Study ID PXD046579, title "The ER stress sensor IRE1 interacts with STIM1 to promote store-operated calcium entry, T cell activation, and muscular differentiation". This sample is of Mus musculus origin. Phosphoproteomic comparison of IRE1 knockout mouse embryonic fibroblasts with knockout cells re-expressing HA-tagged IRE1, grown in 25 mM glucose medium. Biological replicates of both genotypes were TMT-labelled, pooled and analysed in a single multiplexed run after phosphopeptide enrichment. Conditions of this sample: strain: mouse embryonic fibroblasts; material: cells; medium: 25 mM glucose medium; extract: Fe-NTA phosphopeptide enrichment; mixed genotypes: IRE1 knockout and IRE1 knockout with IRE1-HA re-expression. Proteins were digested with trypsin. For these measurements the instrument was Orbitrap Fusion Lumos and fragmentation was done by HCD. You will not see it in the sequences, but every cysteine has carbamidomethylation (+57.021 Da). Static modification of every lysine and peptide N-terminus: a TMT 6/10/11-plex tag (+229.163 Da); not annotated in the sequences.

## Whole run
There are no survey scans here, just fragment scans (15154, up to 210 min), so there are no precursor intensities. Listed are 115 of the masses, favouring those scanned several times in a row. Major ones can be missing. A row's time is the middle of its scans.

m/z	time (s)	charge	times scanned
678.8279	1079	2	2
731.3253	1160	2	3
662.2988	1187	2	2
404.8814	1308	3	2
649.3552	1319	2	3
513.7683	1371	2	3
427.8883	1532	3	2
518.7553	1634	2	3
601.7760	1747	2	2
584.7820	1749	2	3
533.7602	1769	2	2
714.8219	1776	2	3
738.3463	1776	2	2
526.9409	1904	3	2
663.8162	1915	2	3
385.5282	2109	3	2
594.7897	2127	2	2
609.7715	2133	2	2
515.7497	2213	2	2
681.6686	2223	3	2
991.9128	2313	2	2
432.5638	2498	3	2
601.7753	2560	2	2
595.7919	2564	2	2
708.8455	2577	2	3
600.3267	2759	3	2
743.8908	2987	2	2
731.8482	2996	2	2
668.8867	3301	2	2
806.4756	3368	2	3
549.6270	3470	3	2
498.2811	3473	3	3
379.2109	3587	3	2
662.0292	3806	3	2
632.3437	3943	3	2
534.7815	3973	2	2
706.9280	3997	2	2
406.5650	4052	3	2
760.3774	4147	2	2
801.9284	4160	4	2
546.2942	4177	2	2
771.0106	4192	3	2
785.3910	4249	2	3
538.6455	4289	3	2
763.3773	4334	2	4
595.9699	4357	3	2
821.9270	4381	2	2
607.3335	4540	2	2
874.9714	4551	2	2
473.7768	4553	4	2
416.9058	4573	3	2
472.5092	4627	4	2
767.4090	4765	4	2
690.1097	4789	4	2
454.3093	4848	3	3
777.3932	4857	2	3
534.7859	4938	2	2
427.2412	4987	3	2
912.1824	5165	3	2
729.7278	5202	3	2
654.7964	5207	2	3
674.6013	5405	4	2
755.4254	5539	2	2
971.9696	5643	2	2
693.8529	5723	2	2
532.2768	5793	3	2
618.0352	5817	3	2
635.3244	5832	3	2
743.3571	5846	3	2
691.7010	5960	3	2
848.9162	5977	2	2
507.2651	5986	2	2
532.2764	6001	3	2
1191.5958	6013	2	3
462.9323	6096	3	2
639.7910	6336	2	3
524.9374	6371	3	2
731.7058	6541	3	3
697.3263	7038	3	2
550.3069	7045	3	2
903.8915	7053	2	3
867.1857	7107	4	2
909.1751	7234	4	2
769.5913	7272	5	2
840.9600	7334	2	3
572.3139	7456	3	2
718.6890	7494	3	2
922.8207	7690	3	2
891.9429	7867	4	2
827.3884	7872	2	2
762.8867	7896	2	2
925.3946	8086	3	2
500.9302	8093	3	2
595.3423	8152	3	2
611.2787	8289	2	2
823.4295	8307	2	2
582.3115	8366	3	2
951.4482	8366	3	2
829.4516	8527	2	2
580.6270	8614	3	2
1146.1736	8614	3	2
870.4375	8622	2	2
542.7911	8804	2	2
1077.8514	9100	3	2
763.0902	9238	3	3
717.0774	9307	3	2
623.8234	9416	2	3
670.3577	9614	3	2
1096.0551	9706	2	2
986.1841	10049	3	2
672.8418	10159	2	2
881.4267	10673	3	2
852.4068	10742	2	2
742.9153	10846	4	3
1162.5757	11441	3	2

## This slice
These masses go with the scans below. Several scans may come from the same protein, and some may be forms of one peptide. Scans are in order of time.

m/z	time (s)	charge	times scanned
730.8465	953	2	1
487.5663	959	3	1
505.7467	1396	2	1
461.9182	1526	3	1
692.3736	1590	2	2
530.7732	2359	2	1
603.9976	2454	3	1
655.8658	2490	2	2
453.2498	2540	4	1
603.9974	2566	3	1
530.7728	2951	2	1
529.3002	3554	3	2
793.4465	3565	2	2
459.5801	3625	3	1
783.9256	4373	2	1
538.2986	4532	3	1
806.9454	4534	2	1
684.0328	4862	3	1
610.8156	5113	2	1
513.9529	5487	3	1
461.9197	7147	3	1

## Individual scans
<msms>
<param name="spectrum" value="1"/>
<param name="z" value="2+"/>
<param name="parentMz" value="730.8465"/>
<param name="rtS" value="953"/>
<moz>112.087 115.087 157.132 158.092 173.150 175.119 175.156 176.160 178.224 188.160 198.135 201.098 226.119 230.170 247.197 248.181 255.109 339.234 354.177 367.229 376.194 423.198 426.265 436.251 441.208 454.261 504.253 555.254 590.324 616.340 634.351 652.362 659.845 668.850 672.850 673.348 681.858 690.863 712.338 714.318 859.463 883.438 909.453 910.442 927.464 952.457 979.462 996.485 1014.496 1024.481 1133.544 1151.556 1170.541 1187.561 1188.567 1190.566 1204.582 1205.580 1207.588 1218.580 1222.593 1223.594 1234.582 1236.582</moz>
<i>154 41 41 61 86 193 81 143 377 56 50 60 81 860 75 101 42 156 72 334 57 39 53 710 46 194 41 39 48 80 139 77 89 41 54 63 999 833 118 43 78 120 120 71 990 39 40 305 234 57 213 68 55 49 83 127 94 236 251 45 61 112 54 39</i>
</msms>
Rank 1: HS(+79.97)PTPQQSNR
ID confidence: firm
Source protein: Serine/arginine repetitive matrix protein 1 (Srrm1, Q52KI8)
Peaks accounted for: 112.087 is immonium R-NH3 | 158.092 is y1-NH3 | 175.119 is y1 | 226.119 is internal PQ | 230.170 is cleaved tag | 339.234 is a1 | 354.177 is internal PQQ | 367.229 is b1 | 376.194 is y3 | 436.251 is b2-H3PO4 | 441.208 is internal PQQS | 504.253 is y4 | 555.254 is internal PQQSN | 634.351 is b4-H3PO4 | 681.858 is p-H3PO4^2 | 712.338 is y6-NH3 | 714.318 is b4-H2O | 859.463 is b6-H3PO4 | 909.453 is y8-H2O | 910.442 is y8-NH3 | 927.464 is y8 | 996.485 is y9-H3PO4

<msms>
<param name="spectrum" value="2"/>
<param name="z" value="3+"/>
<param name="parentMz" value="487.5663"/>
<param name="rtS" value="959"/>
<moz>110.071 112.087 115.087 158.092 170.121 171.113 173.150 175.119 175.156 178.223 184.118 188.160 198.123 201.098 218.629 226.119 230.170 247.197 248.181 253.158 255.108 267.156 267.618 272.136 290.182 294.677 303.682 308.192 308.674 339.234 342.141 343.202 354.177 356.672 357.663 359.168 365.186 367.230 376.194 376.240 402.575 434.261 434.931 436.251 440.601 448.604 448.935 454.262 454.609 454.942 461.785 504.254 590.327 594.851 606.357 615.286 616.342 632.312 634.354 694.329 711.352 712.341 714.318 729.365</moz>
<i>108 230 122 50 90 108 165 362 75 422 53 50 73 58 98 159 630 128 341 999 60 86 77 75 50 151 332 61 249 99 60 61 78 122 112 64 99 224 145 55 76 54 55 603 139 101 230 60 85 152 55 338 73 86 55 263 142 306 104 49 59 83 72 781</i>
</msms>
Same neutral mass as scan 1, in a different charge state and at about the same time. Recurring here: that scan's b1, y1, y3 and y4.
Rank 1: HS(+79.97)PTPQQSNR
ID confidence: firm
Source protein: Serine/arginine repetitive matrix protein 1 (Srrm1, Q52KI8)
Peaks accounted for: 110.071 is immonium H | 112.087 is immonium R-NH3 | 158.092 is y1-NH3 | 175.119 is y1 | 184.118 is b1^2 | 198.123 is internal PQ-CO | 218.629 is b2-H3PO4^2 | 226.119 is internal PQ | 230.170 is cleaved tag | 267.156 is b3-H3PO4^2 | 267.618 is b2^2 | 272.136 is y2-NH3 | 339.234 is a1 | 354.177 is internal PQQ | 356.672 is y6-NH3^2 | 357.663 is b4-H2O^2 | 359.168 is y3-NH3 | 365.186 is y6^2 | 367.230 is b1 | 376.194 is y3 | 436.251 is b2-H3PO4 | 504.254 is y4 | 615.286 is y5-NH3 | 632.312 is y5 | 634.354 is b4-H3PO4 | 711.352 is y6-H2O | 712.341 is y6-NH3 | 714.318 is b4-H2O | 729.365 is y6

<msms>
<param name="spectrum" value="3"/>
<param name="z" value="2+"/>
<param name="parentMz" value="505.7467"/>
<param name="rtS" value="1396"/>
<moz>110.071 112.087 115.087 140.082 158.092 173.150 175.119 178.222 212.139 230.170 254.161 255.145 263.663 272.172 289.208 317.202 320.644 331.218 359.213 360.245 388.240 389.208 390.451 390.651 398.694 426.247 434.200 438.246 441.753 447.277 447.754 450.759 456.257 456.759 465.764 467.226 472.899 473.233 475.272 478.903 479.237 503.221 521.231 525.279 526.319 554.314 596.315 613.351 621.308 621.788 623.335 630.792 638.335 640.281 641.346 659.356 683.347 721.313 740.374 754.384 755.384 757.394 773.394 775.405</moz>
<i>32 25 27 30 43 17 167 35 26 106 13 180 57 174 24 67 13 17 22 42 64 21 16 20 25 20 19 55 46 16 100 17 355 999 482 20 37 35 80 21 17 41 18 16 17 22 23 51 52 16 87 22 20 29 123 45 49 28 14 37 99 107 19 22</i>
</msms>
Rank 1: SASPS(+79.97)PR
ID confidence: tentative
Close rivals: SAS(+79.97)PSPR (tentative)
The peaks do not settle the modification site.
Source protein: Serine/arginine repetitive matrix protein 1 (Srrm1, Q52KI8) (or a close relative)
Fragments explained for the leading candidate: 112.087 is immonium R-NH3 | 158.092 is y1-NH3 | 175.119 is y1 | 230.170 is cleaved tag | 254.161 is y2-H2O | 255.145 is y2-NH3 | 272.172 is y2 | 289.208 is a1 | 317.202 is b1 | 360.245 is a2 | 388.240 is b2 | 438.246 is y4-H3PO4 | 447.277 is a3 | 456.759 is p-H3PO4^2 | 475.272 is b3 | 525.279 is y5-H3PO4 | 554.314 is b4-H2O | 596.315 is y6-H3PO4 | 641.346 is b5-H3PO4 | 721.313 is b5-H2O

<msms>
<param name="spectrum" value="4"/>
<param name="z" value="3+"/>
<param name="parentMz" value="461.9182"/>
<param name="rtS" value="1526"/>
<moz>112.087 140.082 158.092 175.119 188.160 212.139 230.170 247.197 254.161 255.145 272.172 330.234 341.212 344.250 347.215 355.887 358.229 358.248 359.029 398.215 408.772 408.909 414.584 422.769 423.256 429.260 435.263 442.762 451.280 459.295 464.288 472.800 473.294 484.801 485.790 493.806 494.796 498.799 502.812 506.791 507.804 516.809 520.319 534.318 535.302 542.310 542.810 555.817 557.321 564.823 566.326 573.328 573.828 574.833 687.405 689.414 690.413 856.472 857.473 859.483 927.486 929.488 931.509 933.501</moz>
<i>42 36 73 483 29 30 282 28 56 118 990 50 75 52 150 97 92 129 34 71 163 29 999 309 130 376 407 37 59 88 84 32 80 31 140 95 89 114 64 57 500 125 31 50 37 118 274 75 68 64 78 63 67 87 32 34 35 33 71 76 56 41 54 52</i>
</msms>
Rank 1: QKETS(+79.97)PR
ID confidence: firm
Source protein: Serine/arginine repetitive matrix protein 1 (Srrm1, Q52KI8)
Peaks accounted for: 112.087 is immonium R-NH3 | 158.092 is y1-NH3 | 175.119 is y1 | 230.170 is cleaved tag | 254.161 is y2-H2O | 255.145 is y2-NH3 | 272.172 is y2 | 330.234 is a1 | 358.229 is b1 | 358.248 is b2^2 | 422.769 is b3^2 | 429.260 is p-H3PO4^3 | 464.288 is b4-H2O^2 | 473.294 is b4^2 | 507.804 is b5-H3PO4^2

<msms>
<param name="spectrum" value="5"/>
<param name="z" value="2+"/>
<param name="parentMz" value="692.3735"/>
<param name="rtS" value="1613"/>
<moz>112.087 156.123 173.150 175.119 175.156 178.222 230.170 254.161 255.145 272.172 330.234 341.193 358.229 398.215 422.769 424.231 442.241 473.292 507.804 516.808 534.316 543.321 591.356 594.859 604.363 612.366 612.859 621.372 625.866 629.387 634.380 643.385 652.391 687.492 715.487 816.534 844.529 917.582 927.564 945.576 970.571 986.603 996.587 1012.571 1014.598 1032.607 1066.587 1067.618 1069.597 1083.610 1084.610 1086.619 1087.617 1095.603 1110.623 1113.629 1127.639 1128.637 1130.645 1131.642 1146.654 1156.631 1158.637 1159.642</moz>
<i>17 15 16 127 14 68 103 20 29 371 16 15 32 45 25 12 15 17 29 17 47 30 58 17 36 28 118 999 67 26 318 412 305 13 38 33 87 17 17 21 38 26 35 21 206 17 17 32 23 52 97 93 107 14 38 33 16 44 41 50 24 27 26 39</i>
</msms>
The same neutral mass as scan 4, at another charge. The peaks in common include that scan's b1, b4^2, y1 and y2.
Rank 1: QKETS(+79.97)PR
ID confidence: firm
Source protein: Serine/arginine repetitive matrix protein 1 (Srrm1, Q52KI8)
Peaks accounted for: 112.087 is immonium R-NH3 | 175.119 is y1 | 230.170 is cleaved tag | 254.161 is y2-H2O | 255.145 is y2-NH3 | 272.172 is y2 | 330.234 is a1 | 341.193 is y3-H3PO4 | 358.229 is b1 | 442.241 is y4-H3PO4 | 473.292 is b4^2 | 507.804 is b5-H3PO4^2 | 643.385 is p-H3PO4^2 | 687.492 is a2 | 715.487 is b2 | 816.534 is a3 | 844.529 is b3 | 917.582 is a4 | 927.564 is b4-H2O | 945.576 is b4 | 1014.598 is b5-H3PO4

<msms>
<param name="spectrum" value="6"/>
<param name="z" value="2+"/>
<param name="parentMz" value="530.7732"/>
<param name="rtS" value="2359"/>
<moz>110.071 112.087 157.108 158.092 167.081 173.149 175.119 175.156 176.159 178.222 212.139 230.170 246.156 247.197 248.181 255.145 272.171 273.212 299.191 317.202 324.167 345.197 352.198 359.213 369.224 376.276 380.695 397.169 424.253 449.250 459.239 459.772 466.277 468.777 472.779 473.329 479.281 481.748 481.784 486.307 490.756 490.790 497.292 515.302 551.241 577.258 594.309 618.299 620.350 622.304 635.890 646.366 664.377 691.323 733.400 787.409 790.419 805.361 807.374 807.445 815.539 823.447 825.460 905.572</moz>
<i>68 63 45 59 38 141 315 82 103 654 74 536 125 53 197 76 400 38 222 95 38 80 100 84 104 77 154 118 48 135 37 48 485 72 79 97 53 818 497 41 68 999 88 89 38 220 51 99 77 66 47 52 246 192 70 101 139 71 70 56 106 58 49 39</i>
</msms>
Rank 1: S(+79.97)PTPPPR
ID confidence: firm
Source protein: Serine/arginine repetitive matrix protein 1 (Srrm1, Q52KI8)
Peaks accounted for: 112.087 is immonium R-NH3 | 157.108 is y1-H2O | 158.092 is y1-NH3 | 175.119 is y1 | 230.170 is cleaved tag | 255.145 is y2-NH3 | 272.171 is y2 | 352.198 is y3-NH3 | 369.224 is y3 | 397.169 is b1 | 449.250 is y4-NH3 | 466.277 is y4 | 481.784 is p-H3PO4^2 | 497.292 is b3-H3PO4 | 577.258 is b3-H2O | 646.366 is y6-H2O | 664.377 is y6

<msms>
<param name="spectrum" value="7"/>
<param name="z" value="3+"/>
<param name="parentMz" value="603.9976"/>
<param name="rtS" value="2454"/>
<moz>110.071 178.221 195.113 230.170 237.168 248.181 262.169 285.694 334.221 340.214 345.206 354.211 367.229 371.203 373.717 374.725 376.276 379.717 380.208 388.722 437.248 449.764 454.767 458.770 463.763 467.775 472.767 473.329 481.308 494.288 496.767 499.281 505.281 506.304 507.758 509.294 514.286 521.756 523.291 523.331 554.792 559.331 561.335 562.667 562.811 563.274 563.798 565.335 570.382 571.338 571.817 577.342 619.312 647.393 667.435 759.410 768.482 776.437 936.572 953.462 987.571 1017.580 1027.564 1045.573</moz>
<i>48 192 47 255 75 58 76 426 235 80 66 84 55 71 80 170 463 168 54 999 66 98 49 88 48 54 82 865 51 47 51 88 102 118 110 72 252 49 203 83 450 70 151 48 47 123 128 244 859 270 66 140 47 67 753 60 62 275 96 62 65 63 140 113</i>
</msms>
Rank 1: HRPSS(+79.97)PATPPPK
ID confidence: good
Close rivals: HRPS(+79.97)SPATPPPK (speculative)
The peaks do not settle the modification site.
Source protein: Serine/arginine repetitive matrix protein 1 (Srrm1, Q52KI8)
Fragments explained for the leading candidate: 110.071 is immonium H | 195.113 is internal PP | 230.170 is cleaved tag | 237.168 is y2^2 | 262.169 is b2^2 | 285.694 is y3^2 | 334.221 is y4^2 | 345.206 is b4-H2O^2 | 354.211 is b4^2 | 367.229 is b1 | 376.276 is y1 | 388.722 is b5-H3PO4^2 | 437.248 is b6-H3PO4^2 | 472.767 is b7-H3PO4^2 | 473.329 is y2 | 506.304 is b2-NH3 | 521.756 is b7^2 | 523.291 is b8-H3PO4^2 | 523.331 is b2 | 563.274 is b8-H2O^2 | 570.382 is y3 | 571.338 is p-H3PO4^3 | 571.817 is b9-H3PO4^2 | 667.435 is y4 | 768.482 is y5 | 776.437 is b5-H3PO4 | 936.572 is y7 | 953.462 is b6-H2O | 1045.573 is b8-H3PO4

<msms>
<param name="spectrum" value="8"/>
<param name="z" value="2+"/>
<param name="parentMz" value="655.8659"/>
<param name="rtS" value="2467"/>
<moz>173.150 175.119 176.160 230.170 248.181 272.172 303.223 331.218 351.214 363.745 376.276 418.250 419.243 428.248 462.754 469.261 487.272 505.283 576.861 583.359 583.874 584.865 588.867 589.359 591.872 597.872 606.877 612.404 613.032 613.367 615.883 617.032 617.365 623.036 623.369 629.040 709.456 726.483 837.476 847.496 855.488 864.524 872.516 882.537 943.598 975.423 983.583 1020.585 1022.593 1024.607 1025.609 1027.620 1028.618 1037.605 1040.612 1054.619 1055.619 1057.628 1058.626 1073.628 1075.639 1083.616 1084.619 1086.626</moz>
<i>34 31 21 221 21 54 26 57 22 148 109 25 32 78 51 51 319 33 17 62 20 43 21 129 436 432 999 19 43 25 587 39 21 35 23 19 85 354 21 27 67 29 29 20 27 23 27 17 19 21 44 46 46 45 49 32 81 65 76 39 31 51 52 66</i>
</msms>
Rank 1: TSS(+79.97)PPRK
ID confidence: good
Source protein: Serine/arginine repetitive matrix protein 1 (Srrm1, Q52KI8) (or a close relative)
Peaks accounted for: 230.170 is cleaved tag | 303.223 is a1 | 331.218 is b1 | 351.214 is internal PPR | 363.745 is y4^2 | 376.276 is y1 | 418.250 is b2 | 419.243 is b6-H3PO4^2 | 487.272 is b3-H3PO4 | 606.877 is p-H3PO4^2 | 612.404 is y3-NH3 | 709.456 is y4-NH3 | 726.483 is y4 | 837.476 is b6-H3PO4 | 882.537 is y6-H3PO4

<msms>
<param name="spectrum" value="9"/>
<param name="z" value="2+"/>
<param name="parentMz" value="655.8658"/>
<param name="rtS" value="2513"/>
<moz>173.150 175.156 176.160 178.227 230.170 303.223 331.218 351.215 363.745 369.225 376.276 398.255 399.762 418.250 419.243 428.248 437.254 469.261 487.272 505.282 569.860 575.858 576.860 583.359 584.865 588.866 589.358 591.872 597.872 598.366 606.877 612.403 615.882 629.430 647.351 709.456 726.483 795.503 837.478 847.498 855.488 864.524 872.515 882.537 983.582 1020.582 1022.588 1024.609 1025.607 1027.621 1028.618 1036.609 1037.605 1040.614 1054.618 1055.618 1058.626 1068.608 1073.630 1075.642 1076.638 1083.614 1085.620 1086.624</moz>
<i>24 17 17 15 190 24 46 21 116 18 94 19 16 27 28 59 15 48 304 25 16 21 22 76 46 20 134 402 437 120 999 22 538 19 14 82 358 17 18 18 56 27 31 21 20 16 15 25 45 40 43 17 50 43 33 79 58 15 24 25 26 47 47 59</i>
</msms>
Same precursor as scan 8. Shared peaks include that scan's b1, b2, y1, y4 and y4^2.
Rank 1: TSS(+79.97)PPRK
ID confidence: firm
Source protein: Serine/arginine repetitive matrix protein 1 (Srrm1, Q52KI8) (or a close relative)
Peaks accounted for: 230.170 is cleaved tag | 303.223 is a1 | 331.218 is b1 | 351.215 is internal PPR | 363.745 is y4^2 | 376.276 is y1 | 398.255 is y5-H3PO4^2 | 418.250 is b2 | 419.243 is b6-H3PO4^2 | 487.272 is b3-H3PO4 | 606.877 is p-H3PO4^2 | 612.403 is y3-NH3 | 629.430 is y3 | 647.351 is p-NH3^2 | 709.456 is y4-NH3 | 726.483 is y4 | 795.503 is y5-H3PO4 | 837.478 is b6-H3PO4 | 882.537 is y6-H3PO4

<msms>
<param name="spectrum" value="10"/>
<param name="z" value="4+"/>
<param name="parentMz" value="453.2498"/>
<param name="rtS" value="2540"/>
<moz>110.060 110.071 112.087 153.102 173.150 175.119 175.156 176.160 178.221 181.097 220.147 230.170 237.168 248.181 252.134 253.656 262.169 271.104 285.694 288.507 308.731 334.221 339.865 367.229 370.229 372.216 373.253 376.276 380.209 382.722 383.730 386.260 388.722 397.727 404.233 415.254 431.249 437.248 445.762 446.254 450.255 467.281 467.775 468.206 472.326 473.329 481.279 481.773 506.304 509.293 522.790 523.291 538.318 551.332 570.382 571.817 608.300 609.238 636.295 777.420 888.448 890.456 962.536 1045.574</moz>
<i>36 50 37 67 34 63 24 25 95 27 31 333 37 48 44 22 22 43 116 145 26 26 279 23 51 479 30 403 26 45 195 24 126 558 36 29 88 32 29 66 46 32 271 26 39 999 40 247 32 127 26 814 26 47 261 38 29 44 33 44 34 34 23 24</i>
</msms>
The same neutral mass as scan 7, at another charge. A modification may sit on another residue here, which would move the fragments between the two sites. Shared peaks include that scan's b1, b2^2, y1, y2, y2^2, y3, y3^2 and y4^2.
Rank 1: HRPSSPAT(+79.97)PPPK
ID confidence: firm
Source protein: Serine/arginine repetitive matrix protein 1 (Srrm1, Q52KI8)
Peaks accounted for: 110.071 is immonium H | 112.087 is immonium R-NH3 | 230.170 is cleaved tag | 237.168 is y2^2 | 253.656 is b2-NH3^2 | 262.169 is b2^2 | 285.694 is y3^2 | 334.221 is y4^2 | 367.229 is b1 | 376.276 is y1 | 388.722 is b5-H2O^2 | 397.727 is b5^2 | 437.248 is b6-H2O^2 | 446.254 is b6^2 | 473.329 is y2 | 481.773 is b7^2 | 506.304 is b2-NH3 | 523.291 is b8-H3PO4^2 | 570.382 is y3 | 571.817 is b9-H3PO4^2 | 777.420 is b5-NH3 | 962.536 is b7 | 1045.574 is b8-H3PO4

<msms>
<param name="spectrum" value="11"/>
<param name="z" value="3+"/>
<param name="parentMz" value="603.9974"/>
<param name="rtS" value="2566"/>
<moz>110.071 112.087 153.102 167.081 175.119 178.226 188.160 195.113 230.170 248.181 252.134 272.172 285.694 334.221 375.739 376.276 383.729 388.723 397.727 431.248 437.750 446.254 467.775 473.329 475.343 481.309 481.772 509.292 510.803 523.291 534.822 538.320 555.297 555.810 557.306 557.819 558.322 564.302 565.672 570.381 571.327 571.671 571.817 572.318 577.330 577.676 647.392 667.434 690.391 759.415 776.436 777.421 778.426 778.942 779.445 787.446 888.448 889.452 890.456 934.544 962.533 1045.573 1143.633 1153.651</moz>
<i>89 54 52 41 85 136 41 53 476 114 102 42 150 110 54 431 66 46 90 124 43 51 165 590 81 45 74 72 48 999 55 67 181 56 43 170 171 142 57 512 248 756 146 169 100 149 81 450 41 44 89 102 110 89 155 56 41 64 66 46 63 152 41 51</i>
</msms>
Same neutral mass as scan 10, in a different charge state and at about the same time. The peaks in common include scan 10's b6^2, b7, b7^2, y1, y2, y3, y3^2 and y4^2.
Rank 1: HRPSSPAT(+79.97)PPPK
ID confidence: firm
Source protein: Serine/arginine repetitive matrix protein 1 (Srrm1, Q52KI8)
Peaks accounted for: 110.071 is immonium H | 112.087 is immonium R-NH3 | 195.113 is internal PP | 230.170 is cleaved tag | 285.694 is y3^2 | 334.221 is y4^2 | 375.739 is y5-H3PO4^2 | 376.276 is y1 | 388.723 is b5-H2O^2 | 397.727 is b5^2 | 446.254 is b6^2 | 473.329 is y2 | 481.772 is b7^2 | 523.291 is b8-H3PO4^2 | 570.381 is y3 | 571.817 is b9-H3PO4^2 | 572.318 is b9-H3PO4^2 isotope | 667.434 is y4 | 690.391 is b4-NH3 | 776.436 is b5-H2O | 777.421 is b5-NH3 | 934.544 is a7 | 962.533 is b7 | 1045.573 is b8-H3PO4

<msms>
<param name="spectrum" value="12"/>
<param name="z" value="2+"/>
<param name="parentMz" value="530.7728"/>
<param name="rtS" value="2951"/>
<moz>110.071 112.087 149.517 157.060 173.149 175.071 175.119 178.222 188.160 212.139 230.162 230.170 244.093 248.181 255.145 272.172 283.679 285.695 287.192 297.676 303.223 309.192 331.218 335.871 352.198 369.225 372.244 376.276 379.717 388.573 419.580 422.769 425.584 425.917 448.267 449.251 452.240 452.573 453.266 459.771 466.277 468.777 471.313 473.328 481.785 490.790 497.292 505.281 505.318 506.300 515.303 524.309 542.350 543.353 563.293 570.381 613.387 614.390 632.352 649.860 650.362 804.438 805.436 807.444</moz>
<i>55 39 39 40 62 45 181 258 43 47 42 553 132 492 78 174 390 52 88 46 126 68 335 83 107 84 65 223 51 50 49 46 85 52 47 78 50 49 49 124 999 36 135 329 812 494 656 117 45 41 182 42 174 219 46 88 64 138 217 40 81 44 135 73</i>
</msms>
Rank 1: TPS(+79.97)PPPR
ID confidence: firm
Source protein: Serine/arginine repetitive matrix protein 1 (Srrm1, Q52KI8)
Peaks accounted for: 112.087 is immonium R-NH3 | 175.119 is y1 | 230.170 is cleaved tag | 255.145 is y2-NH3 | 272.172 is y2 | 303.223 is a1 | 331.218 is b1 | 352.198 is y3-NH3 | 369.225 is y3 | 448.267 is y4-H2O | 449.251 is y4-NH3 | 466.277 is y4 | 481.785 is p-H3PO4^2 | 497.292 is b3-H3PO4 | 632.352 is y6-H3PO4

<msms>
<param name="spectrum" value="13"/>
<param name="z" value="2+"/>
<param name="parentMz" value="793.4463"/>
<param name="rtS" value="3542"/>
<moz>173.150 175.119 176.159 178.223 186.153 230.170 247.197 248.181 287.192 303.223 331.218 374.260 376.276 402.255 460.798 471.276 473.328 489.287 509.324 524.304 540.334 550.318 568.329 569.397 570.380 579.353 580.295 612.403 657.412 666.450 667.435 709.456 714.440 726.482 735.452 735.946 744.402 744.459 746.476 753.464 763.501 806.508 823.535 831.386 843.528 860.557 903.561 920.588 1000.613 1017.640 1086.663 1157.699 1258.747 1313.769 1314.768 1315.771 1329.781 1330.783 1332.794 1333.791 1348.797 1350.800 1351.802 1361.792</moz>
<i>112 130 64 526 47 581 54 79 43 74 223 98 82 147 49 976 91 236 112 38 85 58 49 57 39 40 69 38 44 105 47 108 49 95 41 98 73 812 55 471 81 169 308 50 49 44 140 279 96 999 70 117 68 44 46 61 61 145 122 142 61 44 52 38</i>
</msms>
Rank 1: TAS(+79.97)PPPPPKR
ID confidence: firm
Source protein: Serine/arginine repetitive matrix protein 1 (Srrm1, Q52KI8)
Peaks accounted for: 175.119 is y1 | 230.170 is cleaved tag | 303.223 is a1 | 331.218 is b1 | 374.260 is a2 | 402.255 is b2 | 460.798 is y6^2 | 471.276 is b3-H3PO4 | 509.324 is y7^2 | 568.329 is b4-H3PO4 | 579.353 is y9-H3PO4^2 | 612.403 is y3-NH3 | 709.456 is y4-NH3 | 726.482 is y4 | 744.459 is p-H3PO4^2 | 746.476 is internal PPPPK | 806.508 is y5-NH3 | 823.535 is y5 | 843.528 is internal PPPPPK | 903.561 is y6-NH3 | 920.588 is y6 | 1000.613 is y7-NH3 | 1017.640 is y7 | 1086.663 is y8-H3PO4 | 1157.699 is y9-H3PO4

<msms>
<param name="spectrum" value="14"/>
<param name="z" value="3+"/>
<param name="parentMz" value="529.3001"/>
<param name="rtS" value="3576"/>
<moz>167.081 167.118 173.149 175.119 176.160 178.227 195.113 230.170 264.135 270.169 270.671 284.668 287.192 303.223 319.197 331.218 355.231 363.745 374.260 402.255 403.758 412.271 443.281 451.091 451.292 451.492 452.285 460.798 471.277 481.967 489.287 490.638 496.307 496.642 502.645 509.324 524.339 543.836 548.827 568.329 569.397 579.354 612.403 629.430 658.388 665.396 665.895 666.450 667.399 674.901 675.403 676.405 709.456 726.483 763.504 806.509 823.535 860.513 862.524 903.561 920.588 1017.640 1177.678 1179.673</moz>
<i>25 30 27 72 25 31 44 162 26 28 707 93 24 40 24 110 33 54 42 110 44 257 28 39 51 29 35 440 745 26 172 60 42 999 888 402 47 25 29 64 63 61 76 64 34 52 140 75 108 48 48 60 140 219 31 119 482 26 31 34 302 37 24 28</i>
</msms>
Same neutral mass as scan 13, in a different charge state. Recurring here: scan 13's b2, y1, y4, y5, y6, y6^2, y7 and y7^2.
Rank 1: TAS(+79.97)PPPPPKR
ID confidence: firm
Source protein: Serine/arginine repetitive matrix protein 1 (Srrm1, Q52KI8)
Peaks accounted for: 167.118 is internal PP-CO | 175.119 is y1 | 195.113 is internal PP | 230.170 is cleaved tag | 303.223 is a1 | 331.218 is b1 | 355.231 is y4-NH3^2 | 363.745 is y4^2 | 374.260 is a2 | 402.255 is b2 | 403.758 is y5-NH3^2 | 412.271 is y5^2 | 452.285 is y6-NH3^2 | 460.798 is y6^2 | 471.277 is b3-H3PO4 | 496.642 is p-H3PO4^3 | 509.324 is y7^2 | 543.836 is y8-H3PO4^2 | 568.329 is b4-H3PO4 | 579.354 is y9-H3PO4^2 | 612.403 is y3-NH3 | 629.430 is y3 | 709.456 is y4-NH3 | 726.483 is y4 | 806.509 is y5-NH3 | 823.535 is y5 | 903.561 is y6-NH3 | 920.588 is y6 | 1017.640 is y7

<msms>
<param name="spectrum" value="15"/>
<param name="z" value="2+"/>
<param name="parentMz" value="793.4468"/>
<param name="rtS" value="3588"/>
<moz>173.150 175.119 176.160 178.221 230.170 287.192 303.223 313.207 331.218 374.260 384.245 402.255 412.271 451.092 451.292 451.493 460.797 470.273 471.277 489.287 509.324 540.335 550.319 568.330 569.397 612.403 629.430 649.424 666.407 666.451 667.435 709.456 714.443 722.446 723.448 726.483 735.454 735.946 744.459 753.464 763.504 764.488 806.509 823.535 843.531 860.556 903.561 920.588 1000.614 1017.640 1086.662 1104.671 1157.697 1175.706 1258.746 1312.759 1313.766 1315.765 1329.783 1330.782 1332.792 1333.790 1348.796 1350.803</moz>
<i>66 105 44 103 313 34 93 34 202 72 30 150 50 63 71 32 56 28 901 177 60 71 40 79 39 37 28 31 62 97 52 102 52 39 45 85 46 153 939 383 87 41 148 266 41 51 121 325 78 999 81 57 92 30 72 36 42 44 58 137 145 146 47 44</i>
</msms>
Same neutral mass as scan 14, at another charge and at about the same time. Shared peaks include scan 14's y3, y4, y5, y5^2, y6, y6^2, y7 and y7^2.
Rank 1: TAS(+79.97)PPPPPKR
ID confidence: firm
Source protein: Serine/arginine repetitive matrix protein 1 (Srrm1, Q52KI8)
Peaks accounted for: 175.119 is y1 | 230.170 is cleaved tag | 303.223 is a1 | 331.218 is b1 | 374.260 is a2 | 384.245 is b2-H2O | 402.255 is b2 | 412.271 is y5^2 | 460.797 is y6^2 | 471.277 is b3-H3PO4 | 509.324 is y7^2 | 568.330 is b4-H3PO4 | 612.403 is y3-NH3 | 629.430 is y3 | 649.424 is internal PPPK | 709.456 is y4-NH3 | 726.483 is y4 | 744.459 is p-H3PO4^2 | 806.509 is y5-NH3 | 823.535 is y5 | 843.531 is internal PPPPPK | 903.561 is y6-NH3 | 920.588 is y6 | 1000.614 is y7-NH3 | 1017.640 is y7 | 1086.662 is y8-H3PO4 | 1157.697 is y9-H3PO4

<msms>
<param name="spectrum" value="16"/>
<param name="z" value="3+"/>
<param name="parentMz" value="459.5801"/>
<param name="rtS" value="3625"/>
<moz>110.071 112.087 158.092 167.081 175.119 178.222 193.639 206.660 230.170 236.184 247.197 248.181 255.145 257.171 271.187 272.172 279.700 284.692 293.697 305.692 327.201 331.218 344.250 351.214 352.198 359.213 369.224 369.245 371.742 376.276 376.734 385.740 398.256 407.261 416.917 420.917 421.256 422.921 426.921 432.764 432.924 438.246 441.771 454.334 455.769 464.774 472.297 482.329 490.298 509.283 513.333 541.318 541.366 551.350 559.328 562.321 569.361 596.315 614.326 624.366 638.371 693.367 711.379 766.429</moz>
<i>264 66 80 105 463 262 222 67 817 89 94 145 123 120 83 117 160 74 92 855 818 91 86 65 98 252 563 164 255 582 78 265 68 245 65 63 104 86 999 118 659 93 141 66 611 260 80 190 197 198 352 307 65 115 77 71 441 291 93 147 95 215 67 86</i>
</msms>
Rank 1: RLSPSAS(+79.97)PPR
ID confidence: good
Source protein: Serine/arginine repetitive matrix protein 1 (Srrm1, Q52KI8)
Peaks accounted for: 112.087 is immonium R-NH3 | 158.092 is y1-NH3 | 175.119 is y1 | 193.639 is b1^2 | 230.170 is cleaved tag | 255.145 is y2-NH3 | 272.172 is y2 | 284.692 is b3-H2O^2 | 293.697 is b3^2 | 351.214 is y3-H2O | 352.198 is y3-NH3 | 369.224 is y3 | 376.734 is b5-H2O^2 | 385.740 is b5^2 | 421.256 is b6^2 | 426.921 is p-H3PO4^3 | 438.246 is y4-H3PO4 | 455.769 is b7-H3PO4^2 | 482.329 is b2-NH3 | 509.283 is y5-H3PO4 | 569.361 is b3-NH3 | 596.315 is y6-H3PO4 | 693.367 is y7-H3PO4

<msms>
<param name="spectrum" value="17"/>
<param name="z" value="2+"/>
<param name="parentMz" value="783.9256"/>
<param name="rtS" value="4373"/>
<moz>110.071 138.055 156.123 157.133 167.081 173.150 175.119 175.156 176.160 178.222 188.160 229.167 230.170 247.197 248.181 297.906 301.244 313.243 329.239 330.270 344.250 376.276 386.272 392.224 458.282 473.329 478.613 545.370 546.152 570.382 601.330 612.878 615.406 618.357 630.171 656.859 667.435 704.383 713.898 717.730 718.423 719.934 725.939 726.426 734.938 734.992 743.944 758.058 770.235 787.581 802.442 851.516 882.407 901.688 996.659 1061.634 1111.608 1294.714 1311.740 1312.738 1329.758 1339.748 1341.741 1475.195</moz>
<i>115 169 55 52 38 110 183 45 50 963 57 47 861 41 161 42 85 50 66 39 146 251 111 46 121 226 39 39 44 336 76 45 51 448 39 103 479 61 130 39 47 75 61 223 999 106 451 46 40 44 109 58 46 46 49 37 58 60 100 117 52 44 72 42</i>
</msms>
Rank 1: RYS(+79.97)PSPPPK
ID confidence: firm
Source protein: Serine/arginine repetitive matrix protein 1 (Srrm1, Q52KI8)
Peaks accounted for: 230.170 is cleaved tag | 376.276 is y1 | 386.272 is b1 | 473.329 is y2 | 570.382 is y3 | 618.357 is b3-H3PO4 | 667.435 is y4 | 734.938 is p-H3PO4^2 | 802.442 is b5-H3PO4 | 851.516 is y6 | 882.407 is b5-H2O

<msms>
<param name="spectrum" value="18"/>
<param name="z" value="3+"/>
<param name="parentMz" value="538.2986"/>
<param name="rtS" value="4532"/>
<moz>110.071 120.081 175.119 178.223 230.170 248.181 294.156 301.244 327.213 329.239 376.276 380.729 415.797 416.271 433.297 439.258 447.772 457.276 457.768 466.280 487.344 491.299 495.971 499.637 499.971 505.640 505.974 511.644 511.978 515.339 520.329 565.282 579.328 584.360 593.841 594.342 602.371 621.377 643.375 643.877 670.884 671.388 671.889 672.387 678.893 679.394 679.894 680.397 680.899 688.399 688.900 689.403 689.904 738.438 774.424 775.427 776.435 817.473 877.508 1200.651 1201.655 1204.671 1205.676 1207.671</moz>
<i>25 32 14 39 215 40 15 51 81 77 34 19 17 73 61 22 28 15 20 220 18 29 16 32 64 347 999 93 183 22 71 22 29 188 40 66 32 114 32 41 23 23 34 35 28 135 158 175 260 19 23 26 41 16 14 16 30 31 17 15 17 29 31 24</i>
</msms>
Rank 1: VSVS(+79.97)PGRTSGK
ID confidence: firm
Source protein: Serine/arginine repetitive matrix protein 1 (Srrm1, Q52KI8)
Peaks accounted for: 230.170 is cleaved tag | 301.244 is a1 | 329.239 is b1 | 376.276 is y1 | 380.729 is y5-NH3^2 | 416.271 is b2 | 433.297 is y2 | 447.772 is b7-H3PO4^2 | 457.276 is y7-H2O^2 | 457.768 is y7-NH3^2 | 466.280 is y7^2 | 487.344 is a3 | 505.640 is p-H3PO4^3 | 515.339 is b3 | 520.329 is y3 | 584.360 is b4-H3PO4 | 593.841 is y10-H3PO4^2 | 621.377 is y4 | 738.438 is b6-H3PO4 | 817.473 is y6-NH3

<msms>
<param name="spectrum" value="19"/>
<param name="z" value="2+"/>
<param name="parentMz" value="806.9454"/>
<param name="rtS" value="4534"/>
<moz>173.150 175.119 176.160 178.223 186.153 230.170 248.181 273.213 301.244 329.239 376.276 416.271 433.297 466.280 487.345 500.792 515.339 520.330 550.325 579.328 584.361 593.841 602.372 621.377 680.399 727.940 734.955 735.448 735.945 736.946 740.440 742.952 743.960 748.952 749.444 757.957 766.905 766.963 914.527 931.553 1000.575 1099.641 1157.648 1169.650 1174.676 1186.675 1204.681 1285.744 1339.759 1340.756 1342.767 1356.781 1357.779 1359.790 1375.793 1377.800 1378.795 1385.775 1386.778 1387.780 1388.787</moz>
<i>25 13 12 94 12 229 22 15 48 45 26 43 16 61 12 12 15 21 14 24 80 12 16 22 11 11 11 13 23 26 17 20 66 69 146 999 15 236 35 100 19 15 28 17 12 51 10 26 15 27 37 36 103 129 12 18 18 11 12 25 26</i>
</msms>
Same neutral mass as scan 18, at another charge and at about the same time. Recurring here: scan 18's b1, b2, b3, y1, y2, y3, y4 and y7^2.
Rank 1: VSVS(+79.97)PGRTSGK
ID confidence: firm
Source protein: Serine/arginine repetitive matrix protein 1 (Srrm1, Q52KI8)
Peaks accounted for: 230.170 is cleaved tag | 301.244 is a1 | 329.239 is b1 | 376.276 is y1 | 416.271 is b2 | 433.297 is y2 | 466.280 is y7^2 | 487.345 is a3 | 500.792 is y8-H3PO4^2 | 515.339 is b3 | 520.330 is y3 | 550.325 is y9-H3PO4^2 | 584.361 is b4-H3PO4 | 593.841 is y10-H3PO4^2 | 621.377 is y4 | 757.957 is p-H3PO4^2 | 914.527 is y7-NH3 | 931.553 is y7 | 1000.575 is y8-H3PO4 | 1099.641 is y9-H3PO4 | 1186.675 is y10-H3PO4

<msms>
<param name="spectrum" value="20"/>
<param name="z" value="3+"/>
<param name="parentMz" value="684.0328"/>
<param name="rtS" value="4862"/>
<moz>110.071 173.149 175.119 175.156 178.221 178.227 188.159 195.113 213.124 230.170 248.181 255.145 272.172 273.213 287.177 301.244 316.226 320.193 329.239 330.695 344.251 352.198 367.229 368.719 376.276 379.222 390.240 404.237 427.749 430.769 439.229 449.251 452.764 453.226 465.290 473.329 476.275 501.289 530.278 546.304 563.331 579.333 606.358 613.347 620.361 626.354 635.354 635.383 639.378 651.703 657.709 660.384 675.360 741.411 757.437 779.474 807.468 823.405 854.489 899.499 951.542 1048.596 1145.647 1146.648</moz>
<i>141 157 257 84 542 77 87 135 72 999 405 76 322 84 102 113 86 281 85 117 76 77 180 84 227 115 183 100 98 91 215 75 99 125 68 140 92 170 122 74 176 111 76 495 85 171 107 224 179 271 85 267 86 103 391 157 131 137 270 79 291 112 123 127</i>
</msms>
Rank 1: RSPS(+79.97)PAPPPPPPPPPPR
ID confidence: fair
Close rivals: RS(+79.97)PSPAPPPPPPPPPPR (speculative)
The peaks do not settle the modification site.
Source protein: Serine/arginine repetitive matrix protein 1 (Srrm1, Q52KI8)
Fragments explained for the leading candidate: 175.119 is y1 | 230.170 is cleaved tag | 255.145 is y2-NH3 | 272.172 is y2 | 320.193 is b4-H3PO4^2 | 330.695 is y6^2 | 352.198 is y3-NH3 | 368.719 is b5-H3PO4^2 | 379.222 is y7^2 | 404.237 is b6-H3PO4^2 | 427.749 is y8^2 | 449.251 is y4-NH3 | 452.764 is b7-H3PO4^2 | 453.226 is b6^2 | 476.275 is y9^2 | 501.289 is b8-H3PO4^2 | 546.304 is y5-NH3 | 563.331 is y5 | 639.378 is b4-H3PO4 | 660.384 is y6 | 757.437 is y7 | 807.468 is b6-H3PO4 | 854.489 is y8 | 951.542 is y9 | 1048.596 is y10 | 1145.647 is y11 | 1146.648 is y11 isotope

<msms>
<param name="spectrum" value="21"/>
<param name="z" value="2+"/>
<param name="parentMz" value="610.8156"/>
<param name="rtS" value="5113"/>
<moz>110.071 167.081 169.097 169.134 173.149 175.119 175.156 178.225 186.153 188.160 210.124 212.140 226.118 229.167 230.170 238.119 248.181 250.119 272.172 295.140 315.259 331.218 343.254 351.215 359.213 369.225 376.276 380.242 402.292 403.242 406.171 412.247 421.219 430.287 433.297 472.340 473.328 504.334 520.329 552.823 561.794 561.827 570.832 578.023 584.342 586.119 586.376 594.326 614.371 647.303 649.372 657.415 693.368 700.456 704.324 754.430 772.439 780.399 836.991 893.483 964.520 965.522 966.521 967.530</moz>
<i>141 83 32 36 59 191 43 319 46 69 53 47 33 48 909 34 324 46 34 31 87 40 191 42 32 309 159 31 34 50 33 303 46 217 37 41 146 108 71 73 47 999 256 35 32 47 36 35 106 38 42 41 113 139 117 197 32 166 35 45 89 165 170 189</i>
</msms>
Compared with scan 16, the neutral mass is about 156.10 Da lighter. Shared peaks include scan 16's y1, y2 and y3.
Rank 1: LSPSAS(+79.97)PPR
ID confidence: firm
Source protein: Serine/arginine repetitive matrix protein 1 (Srrm1, Q52KI8)
Peaks accounted for: 175.119 is y1 | 230.170 is cleaved tag | 272.172 is y2 | 315.259 is a1 | 343.254 is b1 | 351.215 is y3-H2O | 369.225 is y3 | 402.292 is a2 | 430.287 is b2 | 561.827 is p-H3PO4^2 | 586.376 is a4 | 614.371 is b4 | 693.368 is y7-H3PO4 | 754.430 is b6-H3PO4 | 780.399 is y8-H3PO4

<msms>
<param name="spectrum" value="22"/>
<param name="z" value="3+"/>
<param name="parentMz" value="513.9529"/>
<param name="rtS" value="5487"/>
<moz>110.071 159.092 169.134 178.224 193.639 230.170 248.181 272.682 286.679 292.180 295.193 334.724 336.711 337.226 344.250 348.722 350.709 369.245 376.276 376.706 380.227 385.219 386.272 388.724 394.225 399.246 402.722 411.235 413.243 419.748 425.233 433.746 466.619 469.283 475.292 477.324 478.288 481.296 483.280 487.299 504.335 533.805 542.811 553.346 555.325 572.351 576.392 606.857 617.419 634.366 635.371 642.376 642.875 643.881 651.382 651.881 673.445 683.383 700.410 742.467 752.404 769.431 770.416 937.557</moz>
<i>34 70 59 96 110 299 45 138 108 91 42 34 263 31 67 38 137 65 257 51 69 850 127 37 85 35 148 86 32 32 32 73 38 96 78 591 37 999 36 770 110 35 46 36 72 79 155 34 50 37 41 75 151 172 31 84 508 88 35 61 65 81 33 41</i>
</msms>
Rank 1: RWQS(+79.97)PVTK
ID confidence: firm
Source protein: Serine/arginine repetitive matrix protein 1 (Srrm1, Q52KI8)
Peaks accounted for: 159.092 is immonium W | 193.639 is b1^2 | 230.170 is cleaved tag | 286.679 is b2^2 | 337.226 is y4^2 | 350.709 is b3^2 | 376.276 is y1 | 385.219 is b4-H3PO4^2 | 386.272 is b1 | 433.746 is b5-H3PO4^2 | 477.324 is y2 | 481.296 is p-H3PO4^3 | 483.280 is b6-H3PO4^2 | 533.805 is b7-H3PO4^2 | 555.325 is b2-NH3 | 572.351 is b2 | 576.392 is y3 | 673.445 is y4 | 683.383 is b3-NH3 | 700.410 is b3 | 742.467 is y5-H3PO4 | 769.431 is b4-H3PO4

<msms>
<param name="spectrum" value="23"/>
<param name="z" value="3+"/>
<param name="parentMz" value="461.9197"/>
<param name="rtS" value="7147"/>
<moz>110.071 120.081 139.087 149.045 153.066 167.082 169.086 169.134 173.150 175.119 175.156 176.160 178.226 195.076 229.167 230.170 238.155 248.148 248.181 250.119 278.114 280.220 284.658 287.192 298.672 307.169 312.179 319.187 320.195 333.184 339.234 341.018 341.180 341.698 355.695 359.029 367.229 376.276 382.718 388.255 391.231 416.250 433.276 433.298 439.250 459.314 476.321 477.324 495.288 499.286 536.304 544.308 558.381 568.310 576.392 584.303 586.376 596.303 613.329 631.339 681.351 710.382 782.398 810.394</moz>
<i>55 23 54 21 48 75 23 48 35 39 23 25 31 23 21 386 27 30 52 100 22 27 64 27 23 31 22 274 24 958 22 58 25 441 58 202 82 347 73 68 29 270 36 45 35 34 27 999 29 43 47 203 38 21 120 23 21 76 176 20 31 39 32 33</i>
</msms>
Compared with scan 22, this peptide measures about 156.10 Da lighter. Recurring here: scan 22's y1, y2 and y3. Moved by the same mass: that scan's b2 to 416.250 (b1 here), b3 to 544.308 (b2 here).
Rank 1: WQS(+79.97)PVTK
ID confidence: firm
Source protein: Serine/arginine repetitive matrix protein 1 (Srrm1, Q52KI8)
Peaks accounted for: 230.170 is cleaved tag | 376.276 is y1 | 388.255 is a1 | 416.250 is b1 | 459.314 is y2-H2O | 477.324 is y2 | 544.308 is b2 | 558.381 is y3-H2O | 576.392 is y3 | 613.329 is b3-H3PO4 | 710.382 is b4-H3PO4

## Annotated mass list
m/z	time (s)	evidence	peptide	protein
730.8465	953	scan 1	HS(+79.97)PTPQQSNR	Srrm1
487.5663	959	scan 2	HS(+79.97)PTPQQSNR	Srrm1
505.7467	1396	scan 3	SASPS(+79.97)PR (site uncertain)	Srrm1 (or a close relative)
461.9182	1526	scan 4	QKETS(+79.97)PR	Srrm1
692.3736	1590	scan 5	QKETS(+79.97)PR	Srrm1
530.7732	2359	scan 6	S(+79.97)PTPPPR	Srrm1
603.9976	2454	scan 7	HRPSS(+79.97)PATPPPK (site uncertain)	Srrm1
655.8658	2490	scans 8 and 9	TSS(+79.97)PPRK	Srrm1 (or a close relative)
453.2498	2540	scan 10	HRPSSPAT(+79.97)PPPK	Srrm1
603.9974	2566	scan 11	HRPSSPAT(+79.97)PPPK	Srrm1
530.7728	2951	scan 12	TPS(+79.97)PPPR	Srrm1
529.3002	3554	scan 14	TAS(+79.97)PPPPPKR	Srrm1
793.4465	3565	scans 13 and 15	TAS(+79.97)PPPPPKR	Srrm1
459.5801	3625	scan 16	RLSPSAS(+79.97)PPR	Srrm1
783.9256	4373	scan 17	RYS(+79.97)PSPPPK	Srrm1
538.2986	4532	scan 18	VSVS(+79.97)PGRTSGK	Srrm1
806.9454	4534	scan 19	VSVS(+79.97)PGRTSGK	Srrm1
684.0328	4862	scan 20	RSPS(+79.97)PAPPPPPPPPPPR (site uncertain)	Srrm1
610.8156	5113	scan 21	LSPSAS(+79.97)PPR	Srrm1
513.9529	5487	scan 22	RWQS(+79.97)PVTK	Srrm1
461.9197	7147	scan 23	WQS(+79.97)PVTK	Srrm1

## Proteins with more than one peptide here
- Scans 1, 2, 3, 4, 5, 6, 7, 8, 9, 10, 11, 12, 13, 14, 15, 16, 17, 18, 19, 20, 21, 22 and 23: 15 peptides of Serine/arginine repetitive matrix protein 1 (Srrm1, Q52KI8). These scans cover residues 376-382, 385-394, 397-408, 411-420, 426-436, 526-532, 535-541, 547-554, 571-587, 591-597, 600-606, 622-630 and 633-642 of its 946 residues. 2 of the peptides could also come from a close relative.